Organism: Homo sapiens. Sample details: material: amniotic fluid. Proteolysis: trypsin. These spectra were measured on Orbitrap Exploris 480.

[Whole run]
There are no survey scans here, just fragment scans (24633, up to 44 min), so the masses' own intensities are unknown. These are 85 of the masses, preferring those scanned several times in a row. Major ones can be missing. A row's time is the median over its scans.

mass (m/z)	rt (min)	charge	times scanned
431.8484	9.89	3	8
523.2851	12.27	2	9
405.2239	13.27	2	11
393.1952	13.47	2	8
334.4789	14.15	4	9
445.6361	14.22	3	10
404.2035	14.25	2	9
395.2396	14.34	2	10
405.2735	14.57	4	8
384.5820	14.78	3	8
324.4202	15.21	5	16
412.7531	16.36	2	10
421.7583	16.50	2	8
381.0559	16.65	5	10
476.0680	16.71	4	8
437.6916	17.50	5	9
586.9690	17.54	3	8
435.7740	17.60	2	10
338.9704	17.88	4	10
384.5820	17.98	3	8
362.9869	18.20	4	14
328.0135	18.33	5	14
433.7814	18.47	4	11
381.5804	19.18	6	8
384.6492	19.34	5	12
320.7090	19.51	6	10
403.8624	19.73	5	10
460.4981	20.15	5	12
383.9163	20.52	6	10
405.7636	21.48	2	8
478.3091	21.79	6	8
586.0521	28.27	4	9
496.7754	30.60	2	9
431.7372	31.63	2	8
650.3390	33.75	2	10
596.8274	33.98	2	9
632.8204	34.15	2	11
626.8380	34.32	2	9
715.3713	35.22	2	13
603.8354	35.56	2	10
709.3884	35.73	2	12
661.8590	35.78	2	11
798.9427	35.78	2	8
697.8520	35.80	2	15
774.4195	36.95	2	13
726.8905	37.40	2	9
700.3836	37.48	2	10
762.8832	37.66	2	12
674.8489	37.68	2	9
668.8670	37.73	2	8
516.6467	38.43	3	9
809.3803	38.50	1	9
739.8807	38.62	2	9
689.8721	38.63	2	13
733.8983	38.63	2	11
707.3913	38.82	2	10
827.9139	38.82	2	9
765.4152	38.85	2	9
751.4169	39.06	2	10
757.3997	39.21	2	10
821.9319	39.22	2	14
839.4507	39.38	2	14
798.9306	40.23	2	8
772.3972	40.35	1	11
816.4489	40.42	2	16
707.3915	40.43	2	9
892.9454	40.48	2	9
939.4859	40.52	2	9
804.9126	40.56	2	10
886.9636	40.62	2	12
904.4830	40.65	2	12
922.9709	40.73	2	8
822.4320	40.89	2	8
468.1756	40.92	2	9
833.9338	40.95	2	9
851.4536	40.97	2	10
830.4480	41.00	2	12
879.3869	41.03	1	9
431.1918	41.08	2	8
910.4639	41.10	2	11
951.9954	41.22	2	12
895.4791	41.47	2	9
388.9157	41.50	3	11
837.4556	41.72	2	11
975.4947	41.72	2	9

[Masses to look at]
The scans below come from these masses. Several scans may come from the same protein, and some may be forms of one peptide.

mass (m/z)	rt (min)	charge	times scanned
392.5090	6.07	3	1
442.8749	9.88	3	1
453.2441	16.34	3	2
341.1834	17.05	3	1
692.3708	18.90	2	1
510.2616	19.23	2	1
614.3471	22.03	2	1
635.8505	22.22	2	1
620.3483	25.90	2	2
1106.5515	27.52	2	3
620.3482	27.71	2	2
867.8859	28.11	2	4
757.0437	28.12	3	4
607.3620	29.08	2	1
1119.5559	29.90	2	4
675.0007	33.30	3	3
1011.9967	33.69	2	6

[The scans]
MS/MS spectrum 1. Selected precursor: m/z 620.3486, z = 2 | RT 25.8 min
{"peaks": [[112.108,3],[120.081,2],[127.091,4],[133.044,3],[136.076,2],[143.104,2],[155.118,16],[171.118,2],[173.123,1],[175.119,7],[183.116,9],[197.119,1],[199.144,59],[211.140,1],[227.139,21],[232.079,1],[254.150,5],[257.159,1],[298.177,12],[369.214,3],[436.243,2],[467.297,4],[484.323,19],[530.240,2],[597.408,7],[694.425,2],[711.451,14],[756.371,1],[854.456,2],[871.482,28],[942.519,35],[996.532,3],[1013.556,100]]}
Annotation:
ion	m/z
y9	1013.56
a2	199.14
y8	942.52
y7	871.48
b2	227.14
y4	484.32
y6	711.45
b3	298.18
y1	175.12
y5	597.41
y4-17	467.30
y9-17	996.53
b4	369.21
Imm-C(cam)	133.04
y7-17	854.46
y7(2+)	436.24
y6-17	694.43
b7	756.37
y2-17	257.16
Putative peptide: [Delta:H(2)C(2)]-TVAAC[Carbamidomethyl]NLPIVR (prob. 75%); other (prob. 25%)
Source protein: Protein AMBP (AMBP, P02760), if the peptide is right

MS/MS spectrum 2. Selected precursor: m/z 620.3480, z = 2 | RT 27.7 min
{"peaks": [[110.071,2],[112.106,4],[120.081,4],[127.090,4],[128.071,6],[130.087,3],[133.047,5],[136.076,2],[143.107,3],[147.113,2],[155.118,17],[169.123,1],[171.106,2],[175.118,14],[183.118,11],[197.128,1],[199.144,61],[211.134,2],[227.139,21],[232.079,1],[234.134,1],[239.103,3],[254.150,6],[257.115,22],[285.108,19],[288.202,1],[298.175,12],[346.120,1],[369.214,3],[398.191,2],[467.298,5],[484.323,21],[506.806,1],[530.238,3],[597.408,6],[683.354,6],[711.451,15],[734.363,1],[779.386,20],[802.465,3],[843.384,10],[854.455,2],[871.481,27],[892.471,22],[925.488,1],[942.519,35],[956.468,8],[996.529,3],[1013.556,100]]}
Annotation:
ion	m/z
y9	1013.56
a2	199.14
y8	942.52
y7	871.48
b2	227.14
y4	484.32
y6	711.45
y1	175.12
b3	298.18
y5	597.41
b1	128.07
y4-17	467.30
b4	369.21
y9-17	996.53
y7-17	854.46
internal AC[Carbamidomethyl]N	346.12
y8-17	925.49
Putative peptide: [Delta:H(2)C(2)]-TVAAC[Carbamidomethyl]NLPIVR (prob. 80%); other (prob. 20%)
Source protein: Protein AMBP (AMBP, P02760), if the peptide is right

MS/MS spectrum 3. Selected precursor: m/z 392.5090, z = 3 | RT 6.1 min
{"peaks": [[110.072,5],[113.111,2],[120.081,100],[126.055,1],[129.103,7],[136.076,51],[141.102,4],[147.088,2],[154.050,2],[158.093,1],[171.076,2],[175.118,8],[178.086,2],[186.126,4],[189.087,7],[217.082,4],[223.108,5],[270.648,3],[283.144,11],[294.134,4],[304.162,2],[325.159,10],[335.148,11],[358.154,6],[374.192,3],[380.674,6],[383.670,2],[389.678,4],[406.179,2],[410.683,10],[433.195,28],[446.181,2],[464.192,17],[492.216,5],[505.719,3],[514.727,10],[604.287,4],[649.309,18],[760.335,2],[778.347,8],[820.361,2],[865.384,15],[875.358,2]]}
Annotation:
ion	m/z
Imm-F	120.08
Imm-Y	136.08
y6(2+)	433.20
y4	649.31
y3	464.19
y6	865.38
y2	335.15
a2	283.14
y4(2+)	325.16
y7(2+)	514.73
y5	778.35
y1	175.12
internal SE-28	189.09
y5-18(2+)	380.67
y5(2+)	389.68
internal SE	217.08
y7-18(2+)	505.72
y5-18	760.34
y3-18	446.18
y1-17	158.09
Putative peptide: FYSEK[Carbamidomethyl]EC[Carbamidomethyl]R (prob. 75%); other (prob. 25%)
Source protein: Protein AMBP (AMBP, P02760), if the peptide is right

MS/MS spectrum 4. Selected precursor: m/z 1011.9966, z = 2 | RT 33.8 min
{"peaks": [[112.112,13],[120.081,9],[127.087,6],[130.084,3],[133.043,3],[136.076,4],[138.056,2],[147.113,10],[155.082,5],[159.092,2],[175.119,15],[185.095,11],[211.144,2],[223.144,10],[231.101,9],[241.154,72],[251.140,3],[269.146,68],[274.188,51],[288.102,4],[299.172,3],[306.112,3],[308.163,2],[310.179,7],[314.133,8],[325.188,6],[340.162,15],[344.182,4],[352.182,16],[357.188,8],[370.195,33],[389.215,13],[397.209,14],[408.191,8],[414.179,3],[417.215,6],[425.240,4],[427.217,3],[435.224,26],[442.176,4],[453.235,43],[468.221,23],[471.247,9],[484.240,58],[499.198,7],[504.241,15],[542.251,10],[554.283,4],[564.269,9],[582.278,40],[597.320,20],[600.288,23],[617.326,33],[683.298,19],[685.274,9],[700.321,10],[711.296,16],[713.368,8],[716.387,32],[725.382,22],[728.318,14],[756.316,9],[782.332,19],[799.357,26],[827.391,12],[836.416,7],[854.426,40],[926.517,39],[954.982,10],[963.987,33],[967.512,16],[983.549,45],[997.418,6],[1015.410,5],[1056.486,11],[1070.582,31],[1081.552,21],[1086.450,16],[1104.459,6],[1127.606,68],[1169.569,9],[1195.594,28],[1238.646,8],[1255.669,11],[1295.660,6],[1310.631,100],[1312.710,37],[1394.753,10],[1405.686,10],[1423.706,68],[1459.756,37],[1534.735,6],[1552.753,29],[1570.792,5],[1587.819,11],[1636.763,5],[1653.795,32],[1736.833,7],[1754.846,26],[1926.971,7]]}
Annotation:
ion	m/z
y11	1310.63
a2	241.15
b2	269.15
y12	1423.71
y4	484.24
b4-18	453.24
b5-18	582.28
y7	854.43
b3	370.20
y14	1653.80
y13	1552.75
y10	1195.59
y15	1754.85
b5	600.29
y6	725.38
y9	1081.55
y5	597.32
b3-18	352.18
y8	967.51
y3	397.21
b9	1056.49
y12-18	1405.69
y1	147.11
b4	471.25
b10	1169.57
b6	713.37
y2	310.18
y15-18	1736.83
y7-18	836.42
y13-18	1534.74
y14-17	1636.76
Imm-Y	136.08
internal TEI	344.18
b2-18	251.14
Putative peptide: [Delta:H(2)C(2)]-ELTTEIDNNIEQISSYK (prob. 85%); other (prob. 15%)
Source protein: Keratin, type I cytoskeletal 10 (KRT10, P13645) (or a close relative), a common contaminant

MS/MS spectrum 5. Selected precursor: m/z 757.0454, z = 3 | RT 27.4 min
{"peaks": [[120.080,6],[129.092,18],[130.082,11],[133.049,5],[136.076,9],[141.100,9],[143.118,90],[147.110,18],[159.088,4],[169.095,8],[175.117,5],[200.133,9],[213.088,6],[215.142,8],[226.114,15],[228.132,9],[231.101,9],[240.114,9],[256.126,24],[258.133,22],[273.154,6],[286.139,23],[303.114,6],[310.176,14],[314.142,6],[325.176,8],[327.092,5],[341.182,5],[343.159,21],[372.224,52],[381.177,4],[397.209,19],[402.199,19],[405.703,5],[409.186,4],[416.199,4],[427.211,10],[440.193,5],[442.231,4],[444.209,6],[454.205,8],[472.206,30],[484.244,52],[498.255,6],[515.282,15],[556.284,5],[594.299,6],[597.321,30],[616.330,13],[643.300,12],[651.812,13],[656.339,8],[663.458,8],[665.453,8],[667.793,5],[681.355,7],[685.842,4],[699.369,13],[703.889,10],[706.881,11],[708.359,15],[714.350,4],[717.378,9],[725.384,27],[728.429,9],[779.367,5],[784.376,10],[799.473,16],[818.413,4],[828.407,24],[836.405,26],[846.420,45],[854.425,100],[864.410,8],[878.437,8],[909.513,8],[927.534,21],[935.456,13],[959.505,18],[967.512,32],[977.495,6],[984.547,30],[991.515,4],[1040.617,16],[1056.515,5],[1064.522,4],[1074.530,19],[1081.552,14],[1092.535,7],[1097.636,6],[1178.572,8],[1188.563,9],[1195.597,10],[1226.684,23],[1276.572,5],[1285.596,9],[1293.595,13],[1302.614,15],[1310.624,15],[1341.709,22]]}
Annotation:
ion	m/z
y7	854.43
y4	484.24
b7	846.42
y8	967.51
y5	597.32
internal EIDN	472.21
y6	725.38
b7-18	828.41
internal IDN	343.16
b9	1074.53
y3	397.21
b3	402.20
b8	959.51
b4	515.28
y11	1310.62
b11	1302.61
b12(2+)	708.36
y9	1081.55
y2	310.18
b6-18	699.37
y11-17	1293.60
b5	616.33
b11(2+)	651.81
b11-17(2+)	643.30
y10	1195.60
b6	717.38
Imm-Y	136.08
b11-17	1285.60
y10-17	1178.57
b2	273.15
b4-17	498.26
b9-18	1056.52
y9-17	1064.52
Putative peptide: SK[Carbamidomethyl]ELTTEIDNNIEQISSYK (prob. 40%); [Carbamidomethyl]-SKELTTEIDNNIEQISSYK (prob. 30%); other (prob. 30%)
Source protein: Keratin, type I cytoskeletal 10 (KRT10, P13645) (or a close relative), a common contaminant, if the peptide is right

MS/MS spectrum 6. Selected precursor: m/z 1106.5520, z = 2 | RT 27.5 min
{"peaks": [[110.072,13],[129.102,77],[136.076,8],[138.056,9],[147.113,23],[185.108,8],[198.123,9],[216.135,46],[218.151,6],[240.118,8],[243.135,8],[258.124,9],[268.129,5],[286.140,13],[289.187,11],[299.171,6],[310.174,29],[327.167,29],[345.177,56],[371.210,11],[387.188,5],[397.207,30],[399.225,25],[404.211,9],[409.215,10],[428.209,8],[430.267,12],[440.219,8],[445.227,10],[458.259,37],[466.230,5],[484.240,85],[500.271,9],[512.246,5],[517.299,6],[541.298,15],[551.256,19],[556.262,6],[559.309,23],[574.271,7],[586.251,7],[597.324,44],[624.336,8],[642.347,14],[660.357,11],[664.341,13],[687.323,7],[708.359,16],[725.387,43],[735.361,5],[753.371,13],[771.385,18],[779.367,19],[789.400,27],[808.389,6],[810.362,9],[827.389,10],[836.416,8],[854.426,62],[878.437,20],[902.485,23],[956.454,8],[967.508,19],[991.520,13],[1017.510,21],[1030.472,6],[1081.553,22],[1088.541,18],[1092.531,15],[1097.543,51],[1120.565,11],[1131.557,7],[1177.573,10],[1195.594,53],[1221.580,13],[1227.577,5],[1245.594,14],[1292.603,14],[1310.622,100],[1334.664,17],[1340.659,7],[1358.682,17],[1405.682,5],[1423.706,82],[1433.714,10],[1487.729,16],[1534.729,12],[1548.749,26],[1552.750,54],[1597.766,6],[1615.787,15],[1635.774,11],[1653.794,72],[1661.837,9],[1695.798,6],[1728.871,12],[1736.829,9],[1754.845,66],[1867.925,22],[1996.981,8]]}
Relative to scan 4, the neutral mass is about 189.11 Da heavier. Recurring here: scan 4's y8, y9, y10, y11, y12, y13, y14 and y15. Moved by the same mass: scan 4's b2 to 458.26 (b4 here), b3 to 559.31 (b5 here), b4 to 660.36 (b6 here), b5 to 789.40 (b7 here), b6 to 902.49 (b8 here).
Annotation:
ion	m/z
y11	1310.62
y4	484.24
y12	1423.71
y1-18	129.10
y14	1653.79
y15	1754.85
y7	854.43
b3	345.18
y13	1552.75
y10	1195.59
precursor-18(2+)	1097.54
b2	216.14
y5	597.32
y6	725.39
b4	458.26
y3	397.21
y2	310.17
b3-18	327.17
b7	789.40
y1	147.11
b8	902.49
b5	559.31
y16	1867.93
y9	1081.55
b9	1017.51
y8	967.51
b7-18	771.39
b12	1358.68
b13	1487.73
y6-17	708.36
b5-18	541.30
b14	1615.79
b11	1245.59
b6-18	642.35
y11-18	1292.60
b15	1728.87
a4	430.27
y13-18	1534.73
b6	660.36
y14-18	1635.77
internal ELTT	445.23
y10-18	1177.57
y15-18	1736.83
b2-18	198.12
y17	1996.98
Imm-Y	136.08
y7-18	836.42
internal EL	243.14
b10	1131.56
b12-18	1340.66
b14(2+)	808.39
b14-18	1597.77
b13-18(2+)	735.36
b11-18	1227.58
y4-18	466.23
Putative peptide: SKELTTEIDNNIEQISSYK (prob. 99%)
Source protein: Keratin, type I cytoskeletal 10 (KRT10, P13645) (or a close relative), a common contaminant

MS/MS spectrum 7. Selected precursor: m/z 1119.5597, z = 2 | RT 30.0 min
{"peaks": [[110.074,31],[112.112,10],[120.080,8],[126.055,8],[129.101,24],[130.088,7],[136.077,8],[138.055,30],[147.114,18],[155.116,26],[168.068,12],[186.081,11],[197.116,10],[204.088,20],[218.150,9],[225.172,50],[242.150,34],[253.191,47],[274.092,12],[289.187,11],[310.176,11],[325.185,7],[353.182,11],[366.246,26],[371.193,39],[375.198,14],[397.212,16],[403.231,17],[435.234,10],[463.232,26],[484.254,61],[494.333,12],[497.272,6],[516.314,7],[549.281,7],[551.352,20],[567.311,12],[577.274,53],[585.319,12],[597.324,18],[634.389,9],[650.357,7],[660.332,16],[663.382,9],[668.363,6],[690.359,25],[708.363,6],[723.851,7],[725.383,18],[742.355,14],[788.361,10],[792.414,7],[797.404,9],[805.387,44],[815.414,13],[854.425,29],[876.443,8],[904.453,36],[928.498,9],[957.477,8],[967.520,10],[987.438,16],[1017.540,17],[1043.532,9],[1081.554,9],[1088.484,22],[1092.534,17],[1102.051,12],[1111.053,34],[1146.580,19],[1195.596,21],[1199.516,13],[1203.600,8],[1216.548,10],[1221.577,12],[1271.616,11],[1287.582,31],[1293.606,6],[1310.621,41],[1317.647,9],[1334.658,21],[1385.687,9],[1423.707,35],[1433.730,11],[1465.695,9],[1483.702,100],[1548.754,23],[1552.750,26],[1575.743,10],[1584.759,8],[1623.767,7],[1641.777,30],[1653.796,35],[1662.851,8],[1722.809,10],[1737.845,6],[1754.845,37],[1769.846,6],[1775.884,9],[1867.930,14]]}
Relative to scan 6, the neutral mass is about 26.02 Da heavier. The peaks in common include that scan's y9, y10, y11, y12, y13, y14, y15 and y16. Moved by the same mass: that scan's b2 to 242.15, b3 to 371.19, b5 to 585.32, b7 to 815.41, b8 to 928.50.
Annotation:
ion	m/z
y11	1310.62
b3	371.19
y15	1754.85
y14	1653.80
y12	1423.71
b2	242.15
precursor-17(2+)	1111.05
y7	854.43
y13	1552.75
y1-18	129.10
y10	1195.60
y6	725.38
y5	597.32
y1	147.11
y3	397.21
y16	1867.93
b7	815.41
b5-18	567.31
b5	585.32
b3-18	353.18
y2	310.18
b11	1271.62
b8	928.50
b7-18	797.40
y9	1081.55
b9	1043.53
Imm-Y	136.08
y1-17	130.09
y11-17	1293.61
b6-18	668.36
y6-17	708.36
b15-17	1737.85
Putative peptide: [Delta:H(2)C(2)]-SKELTTEIDNNIEQISSYK (prob. 55%); other (prob. 45%)
Source protein: Keratin, type I cytoskeletal 10 (KRT10, P13645) (or a close relative), a common contaminant, if the peptide is right

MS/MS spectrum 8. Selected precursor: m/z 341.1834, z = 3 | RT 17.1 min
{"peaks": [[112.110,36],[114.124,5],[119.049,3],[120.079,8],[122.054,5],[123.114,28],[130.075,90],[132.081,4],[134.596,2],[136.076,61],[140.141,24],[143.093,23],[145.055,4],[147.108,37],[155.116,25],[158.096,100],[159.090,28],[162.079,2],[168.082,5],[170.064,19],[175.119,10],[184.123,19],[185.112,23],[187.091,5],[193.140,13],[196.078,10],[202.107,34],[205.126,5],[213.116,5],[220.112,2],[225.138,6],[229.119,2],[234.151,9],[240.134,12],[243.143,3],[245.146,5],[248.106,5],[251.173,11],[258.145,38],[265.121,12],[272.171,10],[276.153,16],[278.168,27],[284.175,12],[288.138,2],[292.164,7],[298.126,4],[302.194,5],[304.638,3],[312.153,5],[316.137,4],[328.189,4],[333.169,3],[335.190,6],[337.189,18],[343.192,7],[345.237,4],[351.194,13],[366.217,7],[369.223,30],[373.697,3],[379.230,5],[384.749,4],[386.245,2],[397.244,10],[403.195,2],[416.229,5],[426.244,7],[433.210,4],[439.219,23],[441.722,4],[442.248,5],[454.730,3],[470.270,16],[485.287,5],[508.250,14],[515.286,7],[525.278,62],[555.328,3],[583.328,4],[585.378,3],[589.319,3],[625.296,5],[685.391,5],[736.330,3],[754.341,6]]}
Annotation:
ion	m/z
Imm-Y	136.08
y2-18	258.15
a1	112.11
Imm-W	159.09
y3	439.22
y2	276.15
b2-17	251.17
b3	397.24
b4(2+)	292.16
y5	754.34
y4	625.30
b3-18	379.23
y6-17(2+)	433.21
y6(2+)	441.72
b4	583.33
y5-18	736.33
b5(2+)	373.70
a4	555.33
y4-17(2+)	304.64
y3(2+)	220.11
Putative peptide: [Delta:H(2)C(2)]-IKEWYEK (prob. 85%); other (prob. 15%)
Source protein: Keratin, type I cytoskeletal 10 (KRT10, P13645) (or a close relative), a common contaminant

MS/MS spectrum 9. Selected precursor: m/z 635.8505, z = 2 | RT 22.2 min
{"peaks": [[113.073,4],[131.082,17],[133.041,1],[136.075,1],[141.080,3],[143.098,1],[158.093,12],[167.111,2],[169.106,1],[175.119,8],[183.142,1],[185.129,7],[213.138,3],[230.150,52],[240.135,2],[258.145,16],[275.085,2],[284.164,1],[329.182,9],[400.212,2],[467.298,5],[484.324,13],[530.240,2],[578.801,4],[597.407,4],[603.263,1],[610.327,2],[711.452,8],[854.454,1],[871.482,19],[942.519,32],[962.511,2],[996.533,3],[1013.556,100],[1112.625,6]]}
Annotation:
ion	m/z
y9	1013.56
a2	230.15
y8	942.52
y7	871.48
a1	131.08
b2	258.15
y4	484.32
y1-17	158.09
b3	329.18
y6	711.45
y1	175.12
y10	1112.63
y4-17	467.30
y5	597.41
y9-17	996.53
b2-18	240.14
y7-17	854.45
Putative peptide: [Carbamidomethyl]-TVAAC[Carbamidomethyl]NLPIVR (prob. 75%); other (prob. 25%)
Source protein: Protein AMBP (AMBP, P02760), if the peptide is right

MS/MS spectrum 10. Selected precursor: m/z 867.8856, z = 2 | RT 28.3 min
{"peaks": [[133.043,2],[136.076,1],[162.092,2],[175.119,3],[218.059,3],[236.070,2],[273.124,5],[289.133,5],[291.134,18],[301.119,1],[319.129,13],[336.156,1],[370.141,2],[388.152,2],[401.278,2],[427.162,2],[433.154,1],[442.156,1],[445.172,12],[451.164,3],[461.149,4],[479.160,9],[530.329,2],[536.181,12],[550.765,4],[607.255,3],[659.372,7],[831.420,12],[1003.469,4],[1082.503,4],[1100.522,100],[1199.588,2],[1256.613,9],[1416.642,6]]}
Annotation:
ion	m/z
y10	1100.52
a2	291.13
b2	319.13
b4	536.18
y7	831.42
b3	479.16
y12	1256.61
y5	659.37
y13	1416.64
b3-18	461.15
y10-18	1082.50
y9	1003.47
y10(2+)	550.77
y1	175.12
internal C[Carbamidomethyl]G	218.06
a3	451.16
Imm-C(cam)	133.04
y11	1199.59
y4	530.33
b2-18	301.12
internal PGDGD	442.16
Imm-Y	136.08
Putative peptide: [Delta:H(2)C(2)]-EYC[Carbamidomethyl]GVPGDGDEELLR (prob. 85%); other (prob. 15%)
Source protein: Protein AMBP (AMBP, P02760)

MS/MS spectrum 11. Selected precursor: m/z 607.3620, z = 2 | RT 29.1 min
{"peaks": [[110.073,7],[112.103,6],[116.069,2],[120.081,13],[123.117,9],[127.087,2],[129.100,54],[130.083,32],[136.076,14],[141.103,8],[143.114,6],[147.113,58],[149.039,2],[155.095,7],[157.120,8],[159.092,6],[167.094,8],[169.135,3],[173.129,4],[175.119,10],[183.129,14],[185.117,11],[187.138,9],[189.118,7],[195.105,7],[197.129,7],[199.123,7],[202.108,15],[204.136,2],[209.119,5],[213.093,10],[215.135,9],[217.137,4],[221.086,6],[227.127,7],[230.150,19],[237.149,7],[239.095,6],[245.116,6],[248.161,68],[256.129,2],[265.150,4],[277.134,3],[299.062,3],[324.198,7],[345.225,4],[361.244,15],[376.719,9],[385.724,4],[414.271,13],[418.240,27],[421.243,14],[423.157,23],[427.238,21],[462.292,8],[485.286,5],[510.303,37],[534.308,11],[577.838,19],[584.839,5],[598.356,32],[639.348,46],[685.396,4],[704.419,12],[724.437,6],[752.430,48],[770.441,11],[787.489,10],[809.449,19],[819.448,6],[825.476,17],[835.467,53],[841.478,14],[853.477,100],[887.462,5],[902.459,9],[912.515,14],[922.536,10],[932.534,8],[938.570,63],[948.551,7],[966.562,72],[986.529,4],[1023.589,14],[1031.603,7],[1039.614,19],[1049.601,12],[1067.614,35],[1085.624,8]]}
Annotation:
ion	m/z
b7	853.48
b8	966.56
y2	248.16
a8	938.57
y1	147.11
b7-18	835.47
b6	752.43
b5	639.35
b4	510.30
b9	1067.61
precursor-18(2+)	598.36
b7-18(2+)	418.24
b7(2+)	427.24
a9	1039.61
y2-18	230.15
y3	361.24
b9-18	1049.60
y6	704.42
b9(2+)	534.31
b6(2+)	376.72
y8	932.53
y4	462.29
b8-18	948.55
y9	1031.60
a6	724.44
y7	819.45
Putative peptide: [Delta:H(2)C(2)]-RVLDELTLTK (prob. 85%); other (prob. 15%)
Source protein: Keratin, type I cytoskeletal 10 (KRT10, P13645) (or a close relative), a common contaminant

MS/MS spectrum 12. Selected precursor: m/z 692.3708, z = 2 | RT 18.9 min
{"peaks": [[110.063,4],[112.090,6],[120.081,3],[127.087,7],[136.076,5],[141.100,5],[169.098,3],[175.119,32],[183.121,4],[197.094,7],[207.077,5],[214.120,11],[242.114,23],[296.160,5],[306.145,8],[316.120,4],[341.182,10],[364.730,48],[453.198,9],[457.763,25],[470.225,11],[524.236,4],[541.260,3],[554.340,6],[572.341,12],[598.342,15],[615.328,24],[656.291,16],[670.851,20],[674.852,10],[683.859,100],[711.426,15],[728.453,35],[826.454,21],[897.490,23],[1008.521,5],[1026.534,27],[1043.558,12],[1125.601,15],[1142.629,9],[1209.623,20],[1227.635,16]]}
Annotation:
ion	m/z
precursor-17(2+)	683.86
y6(2+)	364.73
y6	728.45
y1	175.12
y9-17	1026.53
y8(2+)	457.76
y11(2+)	615.33
b2	242.11
y8-17	897.49
y7-17	826.45
b11	1209.62
b6	656.29
y6-17	711.43
y10-17	1125.60
y5-17	598.34
y9	1043.56
a2	214.12
b4	470.23
b3	341.18
y10	1142.63
b4-17	453.20
a1	127.09
b5-17	524.24
b5	541.26
Putative peptide: [Delta:H(2)C(2)]-QSVEADINGLRR (prob. 90%)
Source protein: Keratin, type I cytoskeletal 10 (KRT10, P13645) (or a close relative), a common contaminant

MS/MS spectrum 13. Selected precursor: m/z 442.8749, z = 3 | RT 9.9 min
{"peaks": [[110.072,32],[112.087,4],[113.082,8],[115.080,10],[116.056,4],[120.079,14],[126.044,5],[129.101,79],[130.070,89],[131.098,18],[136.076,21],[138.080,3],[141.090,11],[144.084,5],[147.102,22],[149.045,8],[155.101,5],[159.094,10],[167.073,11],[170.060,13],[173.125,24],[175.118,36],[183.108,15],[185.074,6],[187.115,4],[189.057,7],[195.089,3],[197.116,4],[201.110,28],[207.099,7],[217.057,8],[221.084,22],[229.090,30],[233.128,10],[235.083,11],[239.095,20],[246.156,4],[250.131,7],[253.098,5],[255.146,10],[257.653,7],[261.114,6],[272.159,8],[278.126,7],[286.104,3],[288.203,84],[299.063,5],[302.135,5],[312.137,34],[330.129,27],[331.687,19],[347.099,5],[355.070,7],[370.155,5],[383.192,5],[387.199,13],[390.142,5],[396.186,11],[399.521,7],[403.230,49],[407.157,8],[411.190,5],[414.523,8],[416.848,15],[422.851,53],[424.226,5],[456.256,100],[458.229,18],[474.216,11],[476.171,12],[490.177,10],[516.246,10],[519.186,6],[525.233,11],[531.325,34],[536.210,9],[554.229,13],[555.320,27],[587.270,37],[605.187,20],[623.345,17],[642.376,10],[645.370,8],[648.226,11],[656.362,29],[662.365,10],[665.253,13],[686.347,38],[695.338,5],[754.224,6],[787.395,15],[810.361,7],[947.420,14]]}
Annotation:
ion	m/z
y2	288.20
y3	403.23
y1	175.12
y4	531.33
Imm-H	110.07
y5(2+)	331.69
b5	665.25
y6-18(2+)	387.20
b5-17	648.23
y9(3+)	396.19
y5	662.37
y8-18(2+)	516.25
b4	536.21
y4-17(2+)	257.65
b2	278.13
a2	250.13
b4-17	519.19
b3-17	390.14
Imm-R-17	112.09
Putative peptide: [Delta:H(2)C(2)]-NHEEEMKDLR (prob. 80%); other (prob. 20%)
Source protein: Keratin, type I cytoskeletal 10 (KRT10, P13645) (or a close relative), a common contaminant, if the peptide is right

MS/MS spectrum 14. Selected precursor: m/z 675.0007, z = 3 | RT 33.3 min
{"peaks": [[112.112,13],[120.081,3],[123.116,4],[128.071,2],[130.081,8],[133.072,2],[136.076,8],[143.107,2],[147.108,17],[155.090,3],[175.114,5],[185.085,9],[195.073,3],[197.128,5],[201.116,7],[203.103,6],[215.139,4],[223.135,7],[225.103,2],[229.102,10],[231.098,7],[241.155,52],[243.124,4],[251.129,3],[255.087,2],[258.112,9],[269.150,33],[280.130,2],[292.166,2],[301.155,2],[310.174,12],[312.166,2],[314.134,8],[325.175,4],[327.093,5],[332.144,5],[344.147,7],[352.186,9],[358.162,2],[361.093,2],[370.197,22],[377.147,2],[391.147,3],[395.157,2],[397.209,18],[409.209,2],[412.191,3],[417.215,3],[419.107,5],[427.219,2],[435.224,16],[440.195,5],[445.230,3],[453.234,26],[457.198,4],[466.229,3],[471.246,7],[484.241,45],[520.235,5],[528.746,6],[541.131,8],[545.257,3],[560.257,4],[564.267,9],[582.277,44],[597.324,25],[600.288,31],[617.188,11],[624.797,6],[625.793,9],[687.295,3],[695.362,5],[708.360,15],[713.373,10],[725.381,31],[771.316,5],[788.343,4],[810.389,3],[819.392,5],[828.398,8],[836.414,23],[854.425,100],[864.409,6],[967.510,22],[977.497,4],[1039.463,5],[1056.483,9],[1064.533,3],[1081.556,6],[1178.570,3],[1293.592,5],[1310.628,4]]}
The same neutral mass as scan 4, at another charge and at about the same time. The peaks in common include that scan's y3, y4, y5, y6, y7, y8, y9 and y11.
Annotation:
ion	m/z
y7	854.43
a2	241.16
y4	484.24
b5-18	582.28
b2	269.15
y6	725.38
b5	600.29
b4-18	453.23
y5	597.32
y7-18	836.41
b3	370.20
y8	967.51
y3	397.21
y6-17	708.36
y2	310.17
b6	713.37
b9	1056.48
b3-18	352.19
b7	828.40
Imm-Y	136.08
internal TTE-18	314.13
internal TE	231.10
b4	471.25
y9	1081.56
internal TT	203.10
b9-17	1039.46
internal TTE	332.14
b6-18	695.36
y11-17	1293.59
internal LT-18	197.13
internal LT	215.14
y11	1310.63
b7-18	810.39
y10-17	1178.57
y9-17	1064.53
y4-18	466.23
internal LTTE	445.23
a1	128.07
internal EID	358.16
y2-18	292.17
Putative peptide: [Delta:H(2)C(2)]-ELTTEIDNNIEQISSYK (prob. 90%)
Source protein: Keratin, type I cytoskeletal 10 (KRT10, P13645) (or a close relative), a common contaminant

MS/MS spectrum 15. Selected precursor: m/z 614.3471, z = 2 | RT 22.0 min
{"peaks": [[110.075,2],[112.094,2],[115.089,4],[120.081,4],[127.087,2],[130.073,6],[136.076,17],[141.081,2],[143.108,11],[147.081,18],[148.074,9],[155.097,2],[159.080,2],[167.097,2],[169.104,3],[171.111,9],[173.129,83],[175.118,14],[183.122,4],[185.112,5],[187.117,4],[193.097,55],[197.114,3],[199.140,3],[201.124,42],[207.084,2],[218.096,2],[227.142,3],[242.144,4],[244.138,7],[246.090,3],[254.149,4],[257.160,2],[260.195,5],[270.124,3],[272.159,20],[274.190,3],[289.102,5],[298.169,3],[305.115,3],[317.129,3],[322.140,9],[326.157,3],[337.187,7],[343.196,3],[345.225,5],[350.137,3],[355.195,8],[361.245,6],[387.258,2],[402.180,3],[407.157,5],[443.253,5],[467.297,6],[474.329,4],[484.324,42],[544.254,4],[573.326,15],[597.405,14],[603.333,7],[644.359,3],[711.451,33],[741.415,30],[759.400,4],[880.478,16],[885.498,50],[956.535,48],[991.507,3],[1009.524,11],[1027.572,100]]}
Annotation:
ion	m/z
y9	1027.57
a2	173.13
y7	885.50
y8	956.54
b2	201.12
y4	484.32
y6	711.45
b3	272.16
y1	175.12
y5	597.41
internal VA	171.11
y4-17	467.30
y7(2+)	443.25
b3-18	254.15
b4	343.20
y2	274.19
internal AAC[Propionamide]	317.13
internal AC[Propionamide]	246.09
internal C[Propionamide]NL	402.18
internal AC[Propionamide]-28	218.10
y2-17	257.16
Putative peptide: TVAAC[Propionamide]NLPIVR (prob. 90%)
Source protein: Protein AMBP (AMBP, P02760)

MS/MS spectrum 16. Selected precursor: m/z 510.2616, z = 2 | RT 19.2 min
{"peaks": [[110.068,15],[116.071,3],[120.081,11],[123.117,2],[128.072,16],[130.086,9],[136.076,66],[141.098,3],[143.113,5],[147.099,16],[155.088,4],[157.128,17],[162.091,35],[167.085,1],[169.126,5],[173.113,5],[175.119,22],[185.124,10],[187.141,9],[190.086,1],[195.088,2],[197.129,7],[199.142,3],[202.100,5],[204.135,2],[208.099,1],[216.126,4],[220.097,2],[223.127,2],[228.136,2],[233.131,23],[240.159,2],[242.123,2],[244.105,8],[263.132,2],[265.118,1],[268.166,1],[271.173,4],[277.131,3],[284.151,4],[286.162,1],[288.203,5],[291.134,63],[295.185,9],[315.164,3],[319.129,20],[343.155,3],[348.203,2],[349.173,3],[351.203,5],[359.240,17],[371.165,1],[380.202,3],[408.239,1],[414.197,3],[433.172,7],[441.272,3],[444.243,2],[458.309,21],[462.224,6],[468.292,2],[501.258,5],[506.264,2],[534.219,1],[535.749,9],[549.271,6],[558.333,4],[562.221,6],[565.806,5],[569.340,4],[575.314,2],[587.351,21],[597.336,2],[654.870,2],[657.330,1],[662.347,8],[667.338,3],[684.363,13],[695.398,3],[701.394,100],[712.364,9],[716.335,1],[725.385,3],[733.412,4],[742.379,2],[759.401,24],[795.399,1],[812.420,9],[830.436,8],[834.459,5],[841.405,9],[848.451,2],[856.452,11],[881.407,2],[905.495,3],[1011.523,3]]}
Annotation:
ion	m/z
y6	701.39
Imm-Y	136.08
a2	291.13
a1	162.09
y1	175.12
y4	458.31
y5	587.35
b2	319.13
y3	359.24
y6-17	684.36
y7-18	812.42
y7	830.44
b3	433.17
y6(2+)	351.20
precursor-18(2+)	501.26
y2	288.20
y5-18	569.34
internal NEVA	414.20
b1	190.09
Putative peptide: [Delta:H(2)C(2)]-YENEVALR (prob. 90%)
Source protein: Keratin, type I cytoskeletal 10 (KRT10, P13645) (or a close relative), a common contaminant

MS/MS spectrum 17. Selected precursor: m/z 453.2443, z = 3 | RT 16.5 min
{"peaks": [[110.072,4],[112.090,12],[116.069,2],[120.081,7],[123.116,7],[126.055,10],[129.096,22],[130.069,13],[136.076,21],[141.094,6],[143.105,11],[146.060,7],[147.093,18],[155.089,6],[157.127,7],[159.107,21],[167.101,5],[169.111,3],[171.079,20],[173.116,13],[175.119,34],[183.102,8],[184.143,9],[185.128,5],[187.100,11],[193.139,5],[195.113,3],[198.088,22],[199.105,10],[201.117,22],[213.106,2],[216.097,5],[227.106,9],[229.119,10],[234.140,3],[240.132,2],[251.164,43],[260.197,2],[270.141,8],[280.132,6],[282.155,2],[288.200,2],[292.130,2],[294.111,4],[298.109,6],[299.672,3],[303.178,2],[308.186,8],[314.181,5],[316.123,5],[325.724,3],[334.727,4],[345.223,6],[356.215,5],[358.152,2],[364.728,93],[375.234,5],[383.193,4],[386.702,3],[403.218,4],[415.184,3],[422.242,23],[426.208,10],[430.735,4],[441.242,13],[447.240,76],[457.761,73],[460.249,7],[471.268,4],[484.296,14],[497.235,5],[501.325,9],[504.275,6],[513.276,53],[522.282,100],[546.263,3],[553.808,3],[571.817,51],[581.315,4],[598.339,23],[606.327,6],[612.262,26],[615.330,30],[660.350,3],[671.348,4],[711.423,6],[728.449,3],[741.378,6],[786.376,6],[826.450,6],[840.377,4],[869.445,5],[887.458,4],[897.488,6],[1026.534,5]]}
Relative to scan 12, the neutral mass is about 26.02 Da lighter. Shared peaks include scan 12's y1, y6, y6(2+), y8(2+) and y11(2+). Shifted by that mass: scan 12's b2 to 216.10.
Annotation:
ion	m/z
y9(2+)	522.28
y6(2+)	364.73
precursor-18(3+)	447.24
y8(2+)	457.76
y9-18(2+)	513.28
y10(2+)	571.82
y4(2+)	251.16
y1	175.12
y11(2+)	615.33
b6-18	612.26
y5-17	598.34
y7(2+)	422.24
b2-18	198.09
y4-17	484.30
internal VE	229.12
y4	501.33
y5(2+)	308.19
y7-17	826.45
y6-17	711.42
y11-18(2+)	606.33
y8-17	897.49
b2	216.10
b5-18	497.24
y9-17	1026.53
y6-17(2+)	356.22
b8-17	840.38
y5-17(2+)	299.67
y6	728.45
internal VEAD	415.18
Putative peptide: QSVEADINGLRR (prob. 99%)
Source protein: Keratin, type I cytoskeletal 10 (KRT10, P13645) (or a close relative), a common contaminant

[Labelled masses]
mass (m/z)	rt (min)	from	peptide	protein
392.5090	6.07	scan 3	FYSEK[Carbamidomethyl]EC[Carbamidomethyl]R (uncertain)	AMBP, if the peptide is right
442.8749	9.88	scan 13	[Delta:H(2)C(2)]-NHEEEMKDLR (uncertain)	KRT10 (or a close relative), a contaminant, if the peptide is right
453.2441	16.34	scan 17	QSVEADINGLRR	KRT10 (or a close relative), a contaminant
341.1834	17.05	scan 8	[Delta:H(2)C(2)]-IKEWYEK	KRT10 (or a close relative), a contaminant
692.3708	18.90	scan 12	[Delta:H(2)C(2)]-QSVEADINGLRR	KRT10 (or a close relative), a contaminant
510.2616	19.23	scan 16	[Delta:H(2)C(2)]-YENEVALR	KRT10 (or a close relative), a contaminant
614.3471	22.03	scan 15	TVAAC[Propionamide]NLPIVR	AMBP
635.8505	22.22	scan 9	[Carbamidomethyl]-TVAAC[Carbamidomethyl]NLPIVR (uncertain)	AMBP, if the peptide is right
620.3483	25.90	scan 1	[Delta:H(2)C(2)]-TVAAC[Carbamidomethyl]NLPIVR (uncertain)	AMBP, if the peptide is right
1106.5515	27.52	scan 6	SKELTTEIDNNIEQISSYK	KRT10 (or a close relative), a contaminant
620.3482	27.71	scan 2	[Delta:H(2)C(2)]-TVAAC[Carbamidomethyl]NLPIVR (uncertain)	AMBP, if the peptide is right
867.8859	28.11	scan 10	[Delta:H(2)C(2)]-EYC[Carbamidomethyl]GVPGDGDEELLR	AMBP
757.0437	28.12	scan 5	SK[Carbamidomethyl]ELTTEIDNNIEQISSYK (only a guess)	KRT10 (or a close relative), a contaminant, if the peptide is right
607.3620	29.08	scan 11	[Delta:H(2)C(2)]-RVLDELTLTK	KRT10 (or a close relative), a contaminant
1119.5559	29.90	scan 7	[Delta:H(2)C(2)]-SKELTTEIDNNIEQISSYK (uncertain)	KRT10 (or a close relative), a contaminant, if the peptide is right
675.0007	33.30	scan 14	[Delta:H(2)C(2)]-ELTTEIDNNIEQISSYK	KRT10 (or a close relative), a contaminant
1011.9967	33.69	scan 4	[Delta:H(2)C(2)]-ELTTEIDNNIEQISSYK	KRT10 (or a close relative), a contaminant

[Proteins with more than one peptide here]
- Scans 4, 6, 8, 11, 12, 14, 16 and 17: 6 peptides of Keratin, type I cytoskeletal 10 (KRT10, P13645), a common contaminant. These scans cover residues 178-184, 238-266 and 344-362 of its 584 residues. 1 of the peptides could also come from a close relative. Scans 5, 7 and 13 may belong here too.
- Scans 10 and 15: 2 peptides of Protein AMBP (AMBP, P02760). These scans cover residues 283-293 and 335-349 of its 352 residues. Scans 1, 2, 3 and 9 may belong here too.